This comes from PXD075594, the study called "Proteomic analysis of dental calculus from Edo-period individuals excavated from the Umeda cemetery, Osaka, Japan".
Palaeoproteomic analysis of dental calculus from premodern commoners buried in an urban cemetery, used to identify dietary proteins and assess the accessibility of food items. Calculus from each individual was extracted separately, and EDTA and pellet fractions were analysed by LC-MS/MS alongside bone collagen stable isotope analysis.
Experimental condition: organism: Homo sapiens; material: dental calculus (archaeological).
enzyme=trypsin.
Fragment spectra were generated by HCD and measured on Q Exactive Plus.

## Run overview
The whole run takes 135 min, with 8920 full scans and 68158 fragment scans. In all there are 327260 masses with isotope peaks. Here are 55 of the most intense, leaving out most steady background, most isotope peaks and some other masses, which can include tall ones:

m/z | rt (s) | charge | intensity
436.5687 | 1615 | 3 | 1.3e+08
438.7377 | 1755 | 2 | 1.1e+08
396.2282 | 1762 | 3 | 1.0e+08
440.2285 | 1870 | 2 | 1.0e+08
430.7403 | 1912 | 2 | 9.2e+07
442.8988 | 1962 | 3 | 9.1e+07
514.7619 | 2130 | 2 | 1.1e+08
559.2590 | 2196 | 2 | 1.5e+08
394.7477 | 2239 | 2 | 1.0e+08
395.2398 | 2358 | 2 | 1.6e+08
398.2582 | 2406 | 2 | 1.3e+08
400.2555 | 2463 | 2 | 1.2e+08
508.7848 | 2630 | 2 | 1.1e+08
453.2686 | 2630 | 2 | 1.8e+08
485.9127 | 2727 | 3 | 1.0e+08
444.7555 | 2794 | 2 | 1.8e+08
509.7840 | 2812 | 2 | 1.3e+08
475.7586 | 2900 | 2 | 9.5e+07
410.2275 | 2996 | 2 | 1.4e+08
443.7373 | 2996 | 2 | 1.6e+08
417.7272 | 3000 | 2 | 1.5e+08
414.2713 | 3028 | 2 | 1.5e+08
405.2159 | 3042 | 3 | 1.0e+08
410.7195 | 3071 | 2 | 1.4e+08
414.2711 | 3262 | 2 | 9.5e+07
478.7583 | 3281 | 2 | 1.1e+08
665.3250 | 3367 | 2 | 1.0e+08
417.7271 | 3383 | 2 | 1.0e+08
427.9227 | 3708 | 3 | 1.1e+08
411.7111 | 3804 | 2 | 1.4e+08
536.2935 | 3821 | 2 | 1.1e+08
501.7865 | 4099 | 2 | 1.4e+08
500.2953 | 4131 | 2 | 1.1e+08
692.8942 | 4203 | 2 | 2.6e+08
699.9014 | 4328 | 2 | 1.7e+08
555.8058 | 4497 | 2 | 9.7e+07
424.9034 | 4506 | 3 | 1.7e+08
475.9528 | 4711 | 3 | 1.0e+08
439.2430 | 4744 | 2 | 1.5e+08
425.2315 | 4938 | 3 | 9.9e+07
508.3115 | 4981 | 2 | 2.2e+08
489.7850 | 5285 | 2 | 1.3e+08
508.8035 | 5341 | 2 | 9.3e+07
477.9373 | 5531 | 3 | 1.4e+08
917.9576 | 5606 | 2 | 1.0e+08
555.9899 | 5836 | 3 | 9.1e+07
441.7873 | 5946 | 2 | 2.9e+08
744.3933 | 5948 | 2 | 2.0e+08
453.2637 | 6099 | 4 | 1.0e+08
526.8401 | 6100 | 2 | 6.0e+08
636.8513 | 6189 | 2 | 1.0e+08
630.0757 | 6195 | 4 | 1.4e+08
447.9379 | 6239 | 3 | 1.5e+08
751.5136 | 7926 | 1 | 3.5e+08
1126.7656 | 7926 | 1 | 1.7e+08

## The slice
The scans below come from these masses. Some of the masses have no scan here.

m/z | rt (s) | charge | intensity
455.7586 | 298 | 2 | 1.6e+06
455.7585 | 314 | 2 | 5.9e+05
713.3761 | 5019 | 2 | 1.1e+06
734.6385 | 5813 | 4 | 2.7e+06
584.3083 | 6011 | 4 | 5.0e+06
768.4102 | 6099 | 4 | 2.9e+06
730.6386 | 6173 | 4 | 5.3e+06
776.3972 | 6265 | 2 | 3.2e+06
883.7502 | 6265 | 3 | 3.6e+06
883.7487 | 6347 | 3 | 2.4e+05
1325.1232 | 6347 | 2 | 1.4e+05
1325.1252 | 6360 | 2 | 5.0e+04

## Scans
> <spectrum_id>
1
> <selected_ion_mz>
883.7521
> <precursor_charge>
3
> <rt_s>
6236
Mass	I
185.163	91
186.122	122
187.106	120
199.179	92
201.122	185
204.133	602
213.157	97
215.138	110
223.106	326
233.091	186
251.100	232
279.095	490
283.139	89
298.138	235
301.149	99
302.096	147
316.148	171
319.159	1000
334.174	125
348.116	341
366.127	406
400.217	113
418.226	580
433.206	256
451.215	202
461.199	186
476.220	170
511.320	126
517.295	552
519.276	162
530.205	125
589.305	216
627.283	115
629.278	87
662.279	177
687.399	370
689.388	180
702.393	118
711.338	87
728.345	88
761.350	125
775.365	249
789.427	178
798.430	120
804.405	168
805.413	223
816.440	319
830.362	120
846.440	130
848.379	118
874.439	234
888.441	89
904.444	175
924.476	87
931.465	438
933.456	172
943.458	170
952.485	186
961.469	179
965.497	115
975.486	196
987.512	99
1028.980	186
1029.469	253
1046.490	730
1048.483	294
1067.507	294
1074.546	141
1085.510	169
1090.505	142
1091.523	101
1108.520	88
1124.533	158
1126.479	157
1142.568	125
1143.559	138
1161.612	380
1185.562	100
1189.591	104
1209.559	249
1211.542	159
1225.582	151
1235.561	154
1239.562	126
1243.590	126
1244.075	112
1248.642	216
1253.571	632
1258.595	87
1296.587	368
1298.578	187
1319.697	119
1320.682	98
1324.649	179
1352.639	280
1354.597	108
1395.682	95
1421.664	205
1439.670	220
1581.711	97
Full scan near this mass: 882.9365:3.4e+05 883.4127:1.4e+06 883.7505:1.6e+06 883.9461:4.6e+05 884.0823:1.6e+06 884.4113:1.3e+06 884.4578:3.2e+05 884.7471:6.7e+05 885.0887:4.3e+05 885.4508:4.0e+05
Assignments:
- y2 +GK, 204.13
- y3 +D, 319.16
- y4 +V, 418.23
- y5 +V, 517.30
- y7 +GI, 687.40
- y8 +E, 816.44
- y9 +D, 931.47
- y10 +D, 1046.49
- y11 +Y, 1209.56
- y12 +S, 1296.59
- y15 +GEV, 1581.71
- y20++, 1085.51
- y22++ +SI, 1185.56
- b2 +YD, 279.10
- b3 +S, 366.13
- b7, 805.41
- b8 +F, 952.49
- b9 +D, 1067.51
- b10 +G, 1124.53
- b11 +E, 1253.57
- b11++, 627.28
- b12 +V, 1352.64
- b13 +S, 1439.67
- y2-H2O, 186.12
- y2-NH3, 187.11
- y3-H2O, 301.15
- y4-H2O, 400.22
- y8-H2O, 798.43
- y10-NH3, 1029.47
- b3-H2O, 348.12
- b4-H2O, 461.20
- b11-H2O, 1235.56
- b13-H2O, 1421.66
- b13-H2O++, 711.34
- a2, 251.10
- a11, 1225.58
- a12, 1324.65
- internal IV-CO, 185.16
- internal SI, 201.12
- internal IV, 213.16
- internal DSI-H2O, 298.14
- internal DGE, 302.10
- internal DSI, 316.15
- internal GRFD, 476.22
Best hit: YDSILGRFDGEVSYDDEGIVVDGK via the M+1 peak
Confidence in the match: 90%

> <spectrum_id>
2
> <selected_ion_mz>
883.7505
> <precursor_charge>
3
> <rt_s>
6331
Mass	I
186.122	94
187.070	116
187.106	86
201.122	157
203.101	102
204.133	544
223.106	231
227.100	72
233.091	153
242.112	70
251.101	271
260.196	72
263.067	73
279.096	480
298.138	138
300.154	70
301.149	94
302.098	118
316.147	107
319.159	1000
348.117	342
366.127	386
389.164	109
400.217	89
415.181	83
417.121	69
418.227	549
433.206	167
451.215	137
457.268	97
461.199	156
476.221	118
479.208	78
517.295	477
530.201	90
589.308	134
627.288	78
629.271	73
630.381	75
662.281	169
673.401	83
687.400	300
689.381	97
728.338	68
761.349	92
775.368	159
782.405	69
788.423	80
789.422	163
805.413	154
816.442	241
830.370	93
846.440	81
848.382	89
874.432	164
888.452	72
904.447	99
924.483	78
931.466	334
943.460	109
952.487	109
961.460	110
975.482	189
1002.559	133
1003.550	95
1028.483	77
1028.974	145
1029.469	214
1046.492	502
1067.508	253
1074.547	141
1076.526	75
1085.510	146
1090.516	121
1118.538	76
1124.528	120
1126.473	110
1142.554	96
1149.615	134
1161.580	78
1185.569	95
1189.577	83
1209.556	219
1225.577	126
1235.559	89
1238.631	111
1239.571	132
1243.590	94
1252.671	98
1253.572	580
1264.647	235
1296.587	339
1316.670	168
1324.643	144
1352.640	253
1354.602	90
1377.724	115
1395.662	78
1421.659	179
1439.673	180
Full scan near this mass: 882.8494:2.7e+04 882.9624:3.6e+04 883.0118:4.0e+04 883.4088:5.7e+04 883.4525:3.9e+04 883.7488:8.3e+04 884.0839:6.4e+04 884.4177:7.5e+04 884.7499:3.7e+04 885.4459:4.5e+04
Assignments:
- y2 +GK, 204.13
- y3 +D, 319.16
- y4 +V, 418.23
- y5 +V, 517.30
- y6 +I, 630.38
- y7 +G, 687.40
- y8 +E, 816.44
- y9 +D, 931.47
- y10 +D, 1046.49
- y11 +Y, 1209.56
- y12 +S, 1296.59
- y13 +V, 1395.66
- y19++, 1028.97
- y20++ +L, 1085.51
- y22++ +SI, 1185.57
- b2 +YD, 279.10
- b3 +S, 366.13
- b4 +I, 479.21
- b7 +LGR, 805.41
- b8 +F, 952.49
- b9 +D, 1067.51
- b10 +G, 1124.53
- b11 +E, 1253.57
- b11++, 627.29
- b12 +V, 1352.64
- b13 +S, 1439.67
- y2-H2O, 186.12
- y2-NH3, 187.11
- y3-H2O, 301.15
- y4-H2O, 400.22
- y10-H2O, 1028.48
- y10-NH3, 1029.47
- b3-H2O, 348.12
- b4-H2O, 461.20
- b11-H2O, 1235.56
- b13-H2O, 1421.66
- a2, 251.10
- a4, 451.22
- a8, 924.48
- a11, 1225.58
- a12, 1324.64
- internal GE, 187.07
- internal SI, 201.12
- internal DSI-H2O, 298.14
- internal EGI, 300.15
- internal DGE, 302.10
- internal DSI, 316.15
- internal DEGI, 415.18
- internal DDEG, 417.12
- internal GRFD, 476.22
Best hit: YDSILGRFDGEVSYDDEGIVVDGK via the M+1 peak
Confidence in the match: 90%

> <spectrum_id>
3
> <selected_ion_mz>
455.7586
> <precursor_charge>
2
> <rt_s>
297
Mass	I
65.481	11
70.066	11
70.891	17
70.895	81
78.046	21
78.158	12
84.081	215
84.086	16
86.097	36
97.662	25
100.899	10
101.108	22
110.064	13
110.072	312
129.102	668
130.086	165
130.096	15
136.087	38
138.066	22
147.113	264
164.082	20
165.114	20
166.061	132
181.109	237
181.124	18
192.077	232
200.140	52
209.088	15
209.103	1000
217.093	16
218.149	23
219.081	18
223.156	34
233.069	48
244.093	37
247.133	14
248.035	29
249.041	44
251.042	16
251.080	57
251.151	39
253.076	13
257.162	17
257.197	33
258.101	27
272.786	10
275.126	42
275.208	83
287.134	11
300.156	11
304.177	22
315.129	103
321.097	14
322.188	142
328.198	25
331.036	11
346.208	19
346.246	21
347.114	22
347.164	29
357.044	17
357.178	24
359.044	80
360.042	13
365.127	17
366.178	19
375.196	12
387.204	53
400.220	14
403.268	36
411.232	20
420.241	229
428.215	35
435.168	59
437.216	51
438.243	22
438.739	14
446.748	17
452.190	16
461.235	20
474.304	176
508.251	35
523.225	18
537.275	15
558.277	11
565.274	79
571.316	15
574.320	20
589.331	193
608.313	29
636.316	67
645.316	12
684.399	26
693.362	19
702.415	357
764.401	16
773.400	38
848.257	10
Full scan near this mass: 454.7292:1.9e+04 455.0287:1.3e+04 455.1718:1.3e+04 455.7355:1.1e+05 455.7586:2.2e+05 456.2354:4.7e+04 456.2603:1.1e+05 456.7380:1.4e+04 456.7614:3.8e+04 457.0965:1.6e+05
Assignments:
- y1 +K, 147.11
- y2 +K, 275.21
- y3 +A, 346.25
- y4 +G, 403.27
- y5 +A, 474.30
- y6 +D, 589.33
- y7 +L, 702.42
- y8++ +H, 420.24
- b2 +AH, 209.10
- b3 +L, 322.19
- b4 +D, 437.22
- b5 +A, 508.25
- b6 +G, 565.27
- b7 +A, 636.32
- b8 +K, 764.40
- y1-H2O, 129.10
- y1-NH3, 130.09
- y2-H2O, 257.20
- y6-H2O, 571.32
- y7-H2O, 684.40
- y8-H2O++, 411.23
- b3-H2O, 304.18
- a2, 181.11
- a6, 537.28
- a7, 608.31
- internal AK, 200.14
- internal HL-CO, 223.16
- internal DAG, 244.09
- internal HL, 251.15
- internal GAK, 257.16
- internal LDA, 300.16
- internal DAGA, 315.13
- internal AGAK, 328.20
- internal LDAG, 357.18
- internal HLD, 366.18
- Imm-K-NH3, 84.08
- Imm-L/I, 86.10
- Imm-K, 101.11
- Imm-H, 110.07
Best hit: AHLDAGAKK
Confidence in the match: 50%
Could also be: AHIDAGAKK (confidence 50%)
I/L variants: identical fragment masses.

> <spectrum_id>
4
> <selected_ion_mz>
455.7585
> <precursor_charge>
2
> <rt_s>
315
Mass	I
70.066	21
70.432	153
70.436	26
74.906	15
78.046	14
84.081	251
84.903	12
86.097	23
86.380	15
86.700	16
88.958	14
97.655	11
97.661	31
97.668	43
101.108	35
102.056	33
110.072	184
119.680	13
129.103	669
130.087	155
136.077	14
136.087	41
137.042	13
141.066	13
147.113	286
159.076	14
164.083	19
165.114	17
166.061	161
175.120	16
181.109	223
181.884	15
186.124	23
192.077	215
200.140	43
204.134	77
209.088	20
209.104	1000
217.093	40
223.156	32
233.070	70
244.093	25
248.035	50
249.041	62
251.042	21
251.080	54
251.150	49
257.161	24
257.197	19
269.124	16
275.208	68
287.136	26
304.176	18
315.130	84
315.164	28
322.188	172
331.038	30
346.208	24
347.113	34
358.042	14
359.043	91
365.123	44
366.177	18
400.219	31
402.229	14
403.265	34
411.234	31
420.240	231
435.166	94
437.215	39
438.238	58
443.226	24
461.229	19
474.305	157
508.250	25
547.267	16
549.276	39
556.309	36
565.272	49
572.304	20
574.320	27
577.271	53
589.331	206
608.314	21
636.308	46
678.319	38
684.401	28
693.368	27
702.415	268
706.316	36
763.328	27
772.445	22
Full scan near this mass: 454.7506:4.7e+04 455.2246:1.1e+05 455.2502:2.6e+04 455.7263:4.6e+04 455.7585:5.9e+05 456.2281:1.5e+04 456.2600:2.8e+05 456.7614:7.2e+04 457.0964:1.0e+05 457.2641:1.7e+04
Assignments:
- y1 +K, 147.11
- y2 +K, 275.21
- y4 +GA, 403.27
- y5 +A, 474.31
- y6 +D, 589.33
- y7 +L, 702.42
- y8++ +H, 420.24
- b2 +AH, 209.10
- b3 +L, 322.19
- b4 +D, 437.22
- b5 +A, 508.25
- b6 +G, 565.27
- b7 +A, 636.31
- y1-H2O, 129.10
- y1-NH3, 130.09
- y2-H2O, 257.20
- y6-NH3, 572.30
- y7-H2O, 684.40
- y8-H2O++, 411.23
- b3-H2O, 304.18
- b6-H2O, 547.27
- a2, 181.11
- a7, 608.31
- internal AK, 200.14
- internal HL-CO, 223.16
- internal DAG, 244.09
- internal HL, 251.15
- internal GAK, 257.16
- internal DAGA, 315.13
- internal HLD, 366.18
- Imm-K-NH3, 84.08
- Imm-L/I, 86.10
- Imm-K, 101.11
- Imm-H, 110.07
Best hit: AHLDAGAKK
Confidence in the match: 50%
Could also be: AHIDAGAKK (confidence 50%)
I/L variants: identical fragment masses.

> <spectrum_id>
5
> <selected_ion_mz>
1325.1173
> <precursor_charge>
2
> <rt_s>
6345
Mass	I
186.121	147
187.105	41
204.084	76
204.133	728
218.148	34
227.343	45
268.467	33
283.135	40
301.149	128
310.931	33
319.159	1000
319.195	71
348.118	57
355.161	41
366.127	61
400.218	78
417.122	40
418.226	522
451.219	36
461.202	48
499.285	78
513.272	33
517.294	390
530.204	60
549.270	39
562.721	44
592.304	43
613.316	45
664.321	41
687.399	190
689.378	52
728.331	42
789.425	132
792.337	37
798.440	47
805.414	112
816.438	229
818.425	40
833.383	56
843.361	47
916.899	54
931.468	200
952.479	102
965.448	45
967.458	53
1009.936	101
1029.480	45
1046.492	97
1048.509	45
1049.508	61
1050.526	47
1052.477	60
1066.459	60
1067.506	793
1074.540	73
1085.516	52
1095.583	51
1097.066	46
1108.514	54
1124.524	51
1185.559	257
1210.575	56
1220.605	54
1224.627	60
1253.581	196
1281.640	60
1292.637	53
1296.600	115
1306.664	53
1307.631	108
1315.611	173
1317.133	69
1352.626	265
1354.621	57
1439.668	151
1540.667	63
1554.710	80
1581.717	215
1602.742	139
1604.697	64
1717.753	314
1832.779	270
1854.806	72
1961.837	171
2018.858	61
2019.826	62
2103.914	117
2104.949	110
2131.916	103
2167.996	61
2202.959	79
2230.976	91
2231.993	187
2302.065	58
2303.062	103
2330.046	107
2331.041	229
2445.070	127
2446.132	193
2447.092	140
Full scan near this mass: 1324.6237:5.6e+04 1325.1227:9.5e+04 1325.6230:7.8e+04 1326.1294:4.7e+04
Assignments:
- y2 +GK, 204.13
- y3 +D, 319.16
- y4 +V, 418.23
- y5 +V, 517.29
- y7 +GI, 687.40
- y8 +E, 816.44
- y9 +D, 931.47
- y10 +D, 1046.49
- y12 +SY, 1296.60
- y15 +GEV, 1581.72
- y20++, 1085.52
- y22++ +SI, 1185.56
- b3 +YDS, 366.13
- b5 +IL, 592.30
- b7 +GR, 805.41
- b8 +F, 952.48
- b9 +D, 1067.51
- b10 +G, 1124.52
- b11 +E, 1253.58
- b12 +V, 1352.63
- b13 +S, 1439.67
- b14 +Y, 1602.74
- b15 +D, 1717.75
- b16 +D, 1832.78
- b16++, 916.90
- b17 +E, 1961.84
- b18 +G, 2018.86
- b18++, 1009.94
- b19 +I, 2131.92
- b19++, 1066.46
- b20 +V, 2230.98
- b21 +V, 2330.05
- b22 +D, 2445.07
- y2-H2O, 186.12
- y2-NH3, 187.11
- y3-H2O, 301.15
- y4-H2O, 400.22
- y5-H2O, 499.29
- y8-H2O, 798.44
- y10-NH3, 1029.48
- b3-H2O, 348.12
- b4-H2O, 461.20
- b9-H2O, 1049.51
- a21, 2302.07
- p-H2O++, 1315.61
- internal DDEG, 417.12
- b20 isotope, 2231.99
- a21 isotope, 2303.06
- b21 isotope, 2331.04
Best hit: YDSILGRFDGEVSYDDEGIVVDGK via the M+1 peak
Confidence in the match: 90%

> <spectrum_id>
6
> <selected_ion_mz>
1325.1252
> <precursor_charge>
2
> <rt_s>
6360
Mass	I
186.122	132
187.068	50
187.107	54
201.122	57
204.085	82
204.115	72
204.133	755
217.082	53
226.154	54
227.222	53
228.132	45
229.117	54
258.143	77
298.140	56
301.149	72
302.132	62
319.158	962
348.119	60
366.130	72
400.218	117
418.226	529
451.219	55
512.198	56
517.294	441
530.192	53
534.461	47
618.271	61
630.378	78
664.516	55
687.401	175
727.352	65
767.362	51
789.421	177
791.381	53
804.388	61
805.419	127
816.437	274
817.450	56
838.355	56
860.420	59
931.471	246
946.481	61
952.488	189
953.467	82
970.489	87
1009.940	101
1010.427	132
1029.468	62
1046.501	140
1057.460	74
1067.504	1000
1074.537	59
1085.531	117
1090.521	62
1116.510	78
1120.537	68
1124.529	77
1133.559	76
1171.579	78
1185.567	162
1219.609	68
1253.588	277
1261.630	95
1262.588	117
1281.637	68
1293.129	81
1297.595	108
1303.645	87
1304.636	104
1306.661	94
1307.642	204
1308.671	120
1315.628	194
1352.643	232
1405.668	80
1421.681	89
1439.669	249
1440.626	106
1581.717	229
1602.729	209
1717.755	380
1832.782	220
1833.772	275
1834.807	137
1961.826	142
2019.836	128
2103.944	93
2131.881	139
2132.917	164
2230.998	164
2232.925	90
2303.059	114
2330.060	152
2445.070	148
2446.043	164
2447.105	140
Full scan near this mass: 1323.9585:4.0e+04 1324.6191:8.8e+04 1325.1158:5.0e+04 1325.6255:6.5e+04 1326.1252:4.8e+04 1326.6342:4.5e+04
Assignments:
- y2 +GK, 204.13
- y3 +D, 319.16
- y4 +V, 418.23
- y5 +V, 517.29
- y6 +I, 630.38
- y7 +G, 687.40
- y8 +E, 816.44
- y9 +D, 931.47
- y10 +D, 1046.50
- y15, 1581.72
- y22++, 1185.57
- b3 +YDS, 366.13
- b7, 805.42
- b8 +F, 952.49
- b9 +D, 1067.50
- b10 +G, 1124.53
- b11 +E, 1253.59
- b12 +V, 1352.64
- b13 +S, 1439.67
- b14 +Y, 1602.73
- b15 +D, 1717.76
- b16 +D, 1832.78
- b17 +E, 1961.83
- b18++ +G, 1009.94
- b20 +IV, 2231.00
- b21 +V, 2330.06
- b22 +D, 2445.07
- y2-H2O, 186.12
- y2-NH3, 187.11
- y3-H2O, 301.15
- y3-NH3, 302.13
- y4-H2O, 400.22
- y10-NH3, 1029.47
- b3-H2O, 348.12
- b13-H2O, 1421.68
- b19-H2O++, 1057.46
- p-H2O++, 1315.63
- internal GE, 187.07
- internal SI, 201.12
- internal EV, 229.12
- b16 isotope, 1833.77
Best hit: YDSILGRFDGEVSYDDEGIVVDGK via the M+1 peak
Confidence in the match: 90%

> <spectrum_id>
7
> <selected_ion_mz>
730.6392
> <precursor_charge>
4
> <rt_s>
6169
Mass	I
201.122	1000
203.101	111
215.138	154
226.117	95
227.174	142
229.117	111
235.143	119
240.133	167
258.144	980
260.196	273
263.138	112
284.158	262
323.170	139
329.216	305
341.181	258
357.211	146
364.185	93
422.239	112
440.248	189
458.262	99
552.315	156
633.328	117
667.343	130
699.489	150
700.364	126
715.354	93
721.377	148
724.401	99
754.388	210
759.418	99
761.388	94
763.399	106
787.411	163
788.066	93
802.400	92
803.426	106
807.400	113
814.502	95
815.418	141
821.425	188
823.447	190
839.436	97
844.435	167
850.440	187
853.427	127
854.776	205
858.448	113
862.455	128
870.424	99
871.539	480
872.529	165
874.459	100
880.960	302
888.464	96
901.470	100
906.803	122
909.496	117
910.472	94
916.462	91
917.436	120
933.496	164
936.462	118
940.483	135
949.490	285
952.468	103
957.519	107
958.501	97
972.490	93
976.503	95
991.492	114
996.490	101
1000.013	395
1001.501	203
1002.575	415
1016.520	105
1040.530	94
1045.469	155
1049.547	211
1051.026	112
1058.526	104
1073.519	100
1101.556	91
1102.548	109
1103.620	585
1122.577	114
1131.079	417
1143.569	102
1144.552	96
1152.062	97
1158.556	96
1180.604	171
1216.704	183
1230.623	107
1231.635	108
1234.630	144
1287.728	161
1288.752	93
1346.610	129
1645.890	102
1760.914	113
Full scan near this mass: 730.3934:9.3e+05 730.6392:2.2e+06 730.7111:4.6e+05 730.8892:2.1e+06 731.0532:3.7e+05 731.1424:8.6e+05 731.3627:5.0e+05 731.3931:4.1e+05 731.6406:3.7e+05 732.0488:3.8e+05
Assignments:
- y2 +LK, 260.20
- y6, 699.49
- y8 +GD, 871.54
- y9 +M, 1002.58
- y10 +T, 1103.62
- y10++, 552.32
- y11 +L, 1216.70
- y12 +A, 1287.73
- y14++ +TE, 759.42
- y15 +Q, 1645.89
- y15++, 823.45
- y16 +D, 1760.91
- y16++, 880.96
- y17++ +H, 949.49
- y17+++, 633.33
- y18++ +T, 1000.01
- y19++ +V, 1049.55
- y20++ +Y, 1131.08
- y20+++, 754.39
- y21++ +V, 1180.60
- y21+++, 787.41
- y23+++ +TT, 854.78
- y25+++ +GV, 906.80
- b2 +SL, 201.12
- b3 +G, 258.14
- b4 +V, 357.21
- b5 +T, 458.26
- y17-H2O++, 940.48
- y18-NH3++, 991.49
- b3-H2O, 240.13
- b5-H2O, 440.25
- b8-H2O, 803.43
- a4, 329.22
- internal TT, 203.10
- internal LT, 215.14
- internal VY-CO, 235.14
- internal VY, 263.14
- internal TVY, 364.19
Best hit: SLGVTTVYVTHDQTEALTMGDRIAVLK via the M+1 peak
Confidence in the match: 99%

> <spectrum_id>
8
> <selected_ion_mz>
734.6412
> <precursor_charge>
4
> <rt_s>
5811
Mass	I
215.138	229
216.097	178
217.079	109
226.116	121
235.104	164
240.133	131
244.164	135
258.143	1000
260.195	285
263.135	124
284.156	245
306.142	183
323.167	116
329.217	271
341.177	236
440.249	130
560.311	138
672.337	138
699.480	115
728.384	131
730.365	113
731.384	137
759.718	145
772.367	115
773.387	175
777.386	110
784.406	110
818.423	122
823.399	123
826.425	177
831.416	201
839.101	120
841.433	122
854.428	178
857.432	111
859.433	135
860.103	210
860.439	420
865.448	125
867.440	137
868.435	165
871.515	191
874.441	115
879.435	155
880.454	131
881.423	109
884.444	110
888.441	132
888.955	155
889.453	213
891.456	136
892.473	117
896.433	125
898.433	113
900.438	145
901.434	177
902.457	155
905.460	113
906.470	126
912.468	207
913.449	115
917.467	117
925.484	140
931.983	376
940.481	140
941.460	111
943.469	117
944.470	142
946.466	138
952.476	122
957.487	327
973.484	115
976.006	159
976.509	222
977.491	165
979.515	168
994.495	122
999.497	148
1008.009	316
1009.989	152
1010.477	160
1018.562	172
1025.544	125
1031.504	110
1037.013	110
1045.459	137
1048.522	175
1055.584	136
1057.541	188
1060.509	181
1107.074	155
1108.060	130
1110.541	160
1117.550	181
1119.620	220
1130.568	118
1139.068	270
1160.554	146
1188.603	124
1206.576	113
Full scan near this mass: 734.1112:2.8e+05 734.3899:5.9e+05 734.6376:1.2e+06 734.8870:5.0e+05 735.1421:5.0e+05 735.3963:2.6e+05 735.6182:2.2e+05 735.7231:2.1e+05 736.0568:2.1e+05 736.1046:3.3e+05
Assignments:
- y2 +LK, 260.20
- y6, 699.48
- y8 +GD, 871.52
- y9 +M(ox), 1018.56
- y10 +T, 1119.62
- y10++, 560.31
- y16++, 888.96
- y17++ +H, 957.49
- y18++ +T, 1008.01
- y18+++, 672.34
- y19++ +V, 1057.54
- y20++ +Y, 1139.07
- y20+++, 759.72
- y21++ +V, 1188.60
- y22+++ +T, 826.43
- y23+++ +T, 860.10
- b3 +SLG, 258.14
- b24+++, 859.43
- y16-NH3++, 880.45
- y17-CH4SO++, 925.48
- y18-CH4SO++, 976.01
- y18-NH3++, 999.50
- y19-CH4SO++, 1025.54
- y19-H2O++, 1048.52
- y20-CH4SO++, 1107.07
- y20-NH3++, 1130.57
- b3-H2O, 240.13
- b5-H2O, 440.25
- y23+++ isotope, 860.44
- y16++ isotope, 889.45
- y18-CH4SO++ isotope, 976.51
Best hit: SLGVTTVYVTHDQTEALTM(ox)GDRIAVLK via the M+1 peak
Confidence in the match: 99%

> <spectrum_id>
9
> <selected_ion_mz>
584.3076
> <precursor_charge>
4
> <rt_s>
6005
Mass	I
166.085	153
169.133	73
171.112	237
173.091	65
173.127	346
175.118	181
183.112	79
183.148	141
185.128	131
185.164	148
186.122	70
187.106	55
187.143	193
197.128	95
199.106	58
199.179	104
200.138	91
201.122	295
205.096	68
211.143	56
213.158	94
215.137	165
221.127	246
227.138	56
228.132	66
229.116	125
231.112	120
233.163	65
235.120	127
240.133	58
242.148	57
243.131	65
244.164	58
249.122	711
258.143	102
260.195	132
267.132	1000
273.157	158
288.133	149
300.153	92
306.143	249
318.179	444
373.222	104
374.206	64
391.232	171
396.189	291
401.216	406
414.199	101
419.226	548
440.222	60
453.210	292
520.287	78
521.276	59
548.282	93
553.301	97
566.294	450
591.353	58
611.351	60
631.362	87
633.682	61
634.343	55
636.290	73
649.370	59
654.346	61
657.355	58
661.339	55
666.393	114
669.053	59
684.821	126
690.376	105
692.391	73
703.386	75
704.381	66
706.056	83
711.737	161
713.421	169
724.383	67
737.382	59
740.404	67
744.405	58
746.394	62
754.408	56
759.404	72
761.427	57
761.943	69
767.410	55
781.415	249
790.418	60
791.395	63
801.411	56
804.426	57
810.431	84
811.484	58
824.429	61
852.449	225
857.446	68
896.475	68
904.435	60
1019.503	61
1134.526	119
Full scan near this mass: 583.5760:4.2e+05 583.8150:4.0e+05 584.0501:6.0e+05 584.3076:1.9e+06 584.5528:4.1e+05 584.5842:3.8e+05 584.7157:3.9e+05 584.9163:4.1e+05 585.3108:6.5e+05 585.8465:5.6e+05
Assignments:
- y2 +IK, 260.20
- y9, 1019.50
- y10 +D, 1134.53
- y11++ +H, 636.29
- y12++ +P, 684.82
- y16++, 904.44
- b2 +LA, 185.13
- b3 +D, 300.15
Best hit: LADLLAPRDPHDGDDIVMEIK via the M+1 peak
Confidence in the match: 85%

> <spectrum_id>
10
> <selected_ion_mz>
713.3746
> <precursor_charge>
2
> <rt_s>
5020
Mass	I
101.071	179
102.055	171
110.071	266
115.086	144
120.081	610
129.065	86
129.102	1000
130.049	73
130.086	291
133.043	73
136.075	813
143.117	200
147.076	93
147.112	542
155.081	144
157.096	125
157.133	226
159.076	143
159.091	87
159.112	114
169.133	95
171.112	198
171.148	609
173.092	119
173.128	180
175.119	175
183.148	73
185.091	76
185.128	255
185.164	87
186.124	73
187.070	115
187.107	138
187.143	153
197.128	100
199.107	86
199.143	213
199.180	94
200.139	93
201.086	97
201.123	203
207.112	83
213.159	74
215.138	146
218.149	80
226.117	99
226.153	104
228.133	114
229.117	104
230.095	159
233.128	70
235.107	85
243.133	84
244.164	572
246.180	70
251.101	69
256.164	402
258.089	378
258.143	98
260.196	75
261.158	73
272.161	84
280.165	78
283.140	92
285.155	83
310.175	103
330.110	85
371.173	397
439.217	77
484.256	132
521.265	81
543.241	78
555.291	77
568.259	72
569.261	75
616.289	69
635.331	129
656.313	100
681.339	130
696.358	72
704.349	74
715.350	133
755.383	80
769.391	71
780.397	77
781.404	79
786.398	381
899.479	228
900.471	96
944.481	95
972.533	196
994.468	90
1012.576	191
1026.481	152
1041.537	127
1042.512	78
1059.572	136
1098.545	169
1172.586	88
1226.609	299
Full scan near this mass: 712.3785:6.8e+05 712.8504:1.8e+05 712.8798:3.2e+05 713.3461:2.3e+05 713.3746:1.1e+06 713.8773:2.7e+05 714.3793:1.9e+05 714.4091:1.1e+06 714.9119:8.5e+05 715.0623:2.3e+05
Assignments:
- y1 +K, 147.11
- y2 +P, 244.16
- y5 +EQD, 616.29
- y6 +V, 715.35
- y7 +A, 786.40
- y8 +I, 899.48
- y9 +L, 1012.58
- y10 +C(cam), 1172.59
- y11++ +P, 635.33
- b2 +GV, 157.10
- y1-NH3, 130.09
- a2, 129.10
- a3, 226.15
- internal PC(cam)L, 371.17
- internal PC(cam)LI, 484.26
- internal PC(cam)LIA, 555.29
- Imm-Q, 101.07
- Imm-E, 102.06
- Imm-C(cam), 133.04
Best hit: GVPC(cam)LIAVEQDPK
Confidence in the match: 99%

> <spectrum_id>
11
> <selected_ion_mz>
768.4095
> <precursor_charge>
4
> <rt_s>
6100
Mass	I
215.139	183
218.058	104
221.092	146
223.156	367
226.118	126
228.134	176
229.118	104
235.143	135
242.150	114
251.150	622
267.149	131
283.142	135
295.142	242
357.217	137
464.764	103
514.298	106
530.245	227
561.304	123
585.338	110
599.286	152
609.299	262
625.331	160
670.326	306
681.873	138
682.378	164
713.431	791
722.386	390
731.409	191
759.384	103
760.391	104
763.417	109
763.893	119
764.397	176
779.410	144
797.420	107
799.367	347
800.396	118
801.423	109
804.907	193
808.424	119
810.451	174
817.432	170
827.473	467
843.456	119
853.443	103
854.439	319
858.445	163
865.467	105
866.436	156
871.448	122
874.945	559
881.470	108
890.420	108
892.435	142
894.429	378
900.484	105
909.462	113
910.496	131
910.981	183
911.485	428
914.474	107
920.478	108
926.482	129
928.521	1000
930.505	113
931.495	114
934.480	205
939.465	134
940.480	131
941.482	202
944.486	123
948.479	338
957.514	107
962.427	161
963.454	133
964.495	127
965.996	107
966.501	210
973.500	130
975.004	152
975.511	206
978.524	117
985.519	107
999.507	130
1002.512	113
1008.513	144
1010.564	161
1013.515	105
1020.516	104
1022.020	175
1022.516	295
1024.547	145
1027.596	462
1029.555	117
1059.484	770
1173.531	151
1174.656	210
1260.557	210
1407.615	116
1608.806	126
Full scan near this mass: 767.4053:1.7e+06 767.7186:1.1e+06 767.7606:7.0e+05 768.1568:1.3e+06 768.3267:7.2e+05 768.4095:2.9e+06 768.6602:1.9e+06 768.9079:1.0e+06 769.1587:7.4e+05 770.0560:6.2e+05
Assignments:
- y6, 713.43
- y6++, 357.22
- y7 +N, 827.47
- y8 +T, 928.52
- y8++, 464.76
- y9 +V, 1027.60
- y9++, 514.30
- y10 +F, 1174.66
- y14, 1608.81
- y14++, 804.91
- y15++ +V, 854.44
- y16++ +I, 910.98
- y17++ +Q, 975.00
- y18++ +V, 1024.55
- y20+++ +DK, 764.40
- y25+++, 940.48
- b2 +HL, 251.15
- b5 +TEQ, 609.30
- b6 +I, 722.39
- b7 +G, 779.41
- b8 +D, 894.43
- b9 +K, 1022.52
- b10++ +V, 561.30
- b11++ +Q, 625.33
- b12++ +I, 681.87
- b13++ +V, 731.41
- b15++ +GD, 817.43
- b16++ +D, 874.95
- b17++ +F, 948.48
- b18++ +F, 1022.02
- y7-NH3, 810.45
- y8-NH3, 911.49
- y9-NH3, 1010.56
- y17-H2O++, 966.00
- y17-NH3++, 966.50
- b15-H2O++, 808.42
- b16-NH3++, 866.44
- b17-H2O++, 939.47
- a2, 223.16
- p-NH3++++, 763.89
- internal LT, 215.14
- internal VQ, 228.13
- internal QI, 242.15
- internal FF-CO, 267.15
- internal FF, 295.14
- b12++ isotope, 682.38
- y17++ isotope, 975.51
Best hit: HLTEQIGDKVQIVGDDFFVTNPERLAK via the M+1 peak
Confidence in the match: 99%

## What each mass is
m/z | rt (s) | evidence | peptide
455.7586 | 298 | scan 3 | AHLDAGAKK (I or L uncertain)
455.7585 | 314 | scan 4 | AHLDAGAKK (I or L uncertain)
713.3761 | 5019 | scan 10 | GVPC(cam)LIAVEQDPK
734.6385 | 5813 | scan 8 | SLGVTTVYVTHDQTEALTM(ox)GDRIAVLK via the M+1 peak
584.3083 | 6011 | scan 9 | LADLLAPRDPHDGDDIVMEIK via the M+1 peak
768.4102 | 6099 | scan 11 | HLTEQIGDKVQIVGDDFFVTNPERLAK via the M+1 peak
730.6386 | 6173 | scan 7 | SLGVTTVYVTHDQTEALTMGDRIAVLK via the M+1 peak
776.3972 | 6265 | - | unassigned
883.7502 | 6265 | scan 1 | YDSILGRFDGEVSYDDEGIVVDGK via the M+1 peak
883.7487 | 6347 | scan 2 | YDSILGRFDGEVSYDDEGIVVDGK via the M+1 peak
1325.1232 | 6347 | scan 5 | YDSILGRFDGEVSYDDEGIVVDGK via the M+1 peak
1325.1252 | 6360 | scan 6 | YDSILGRFDGEVSYDDEGIVVDGK via the M+1 peak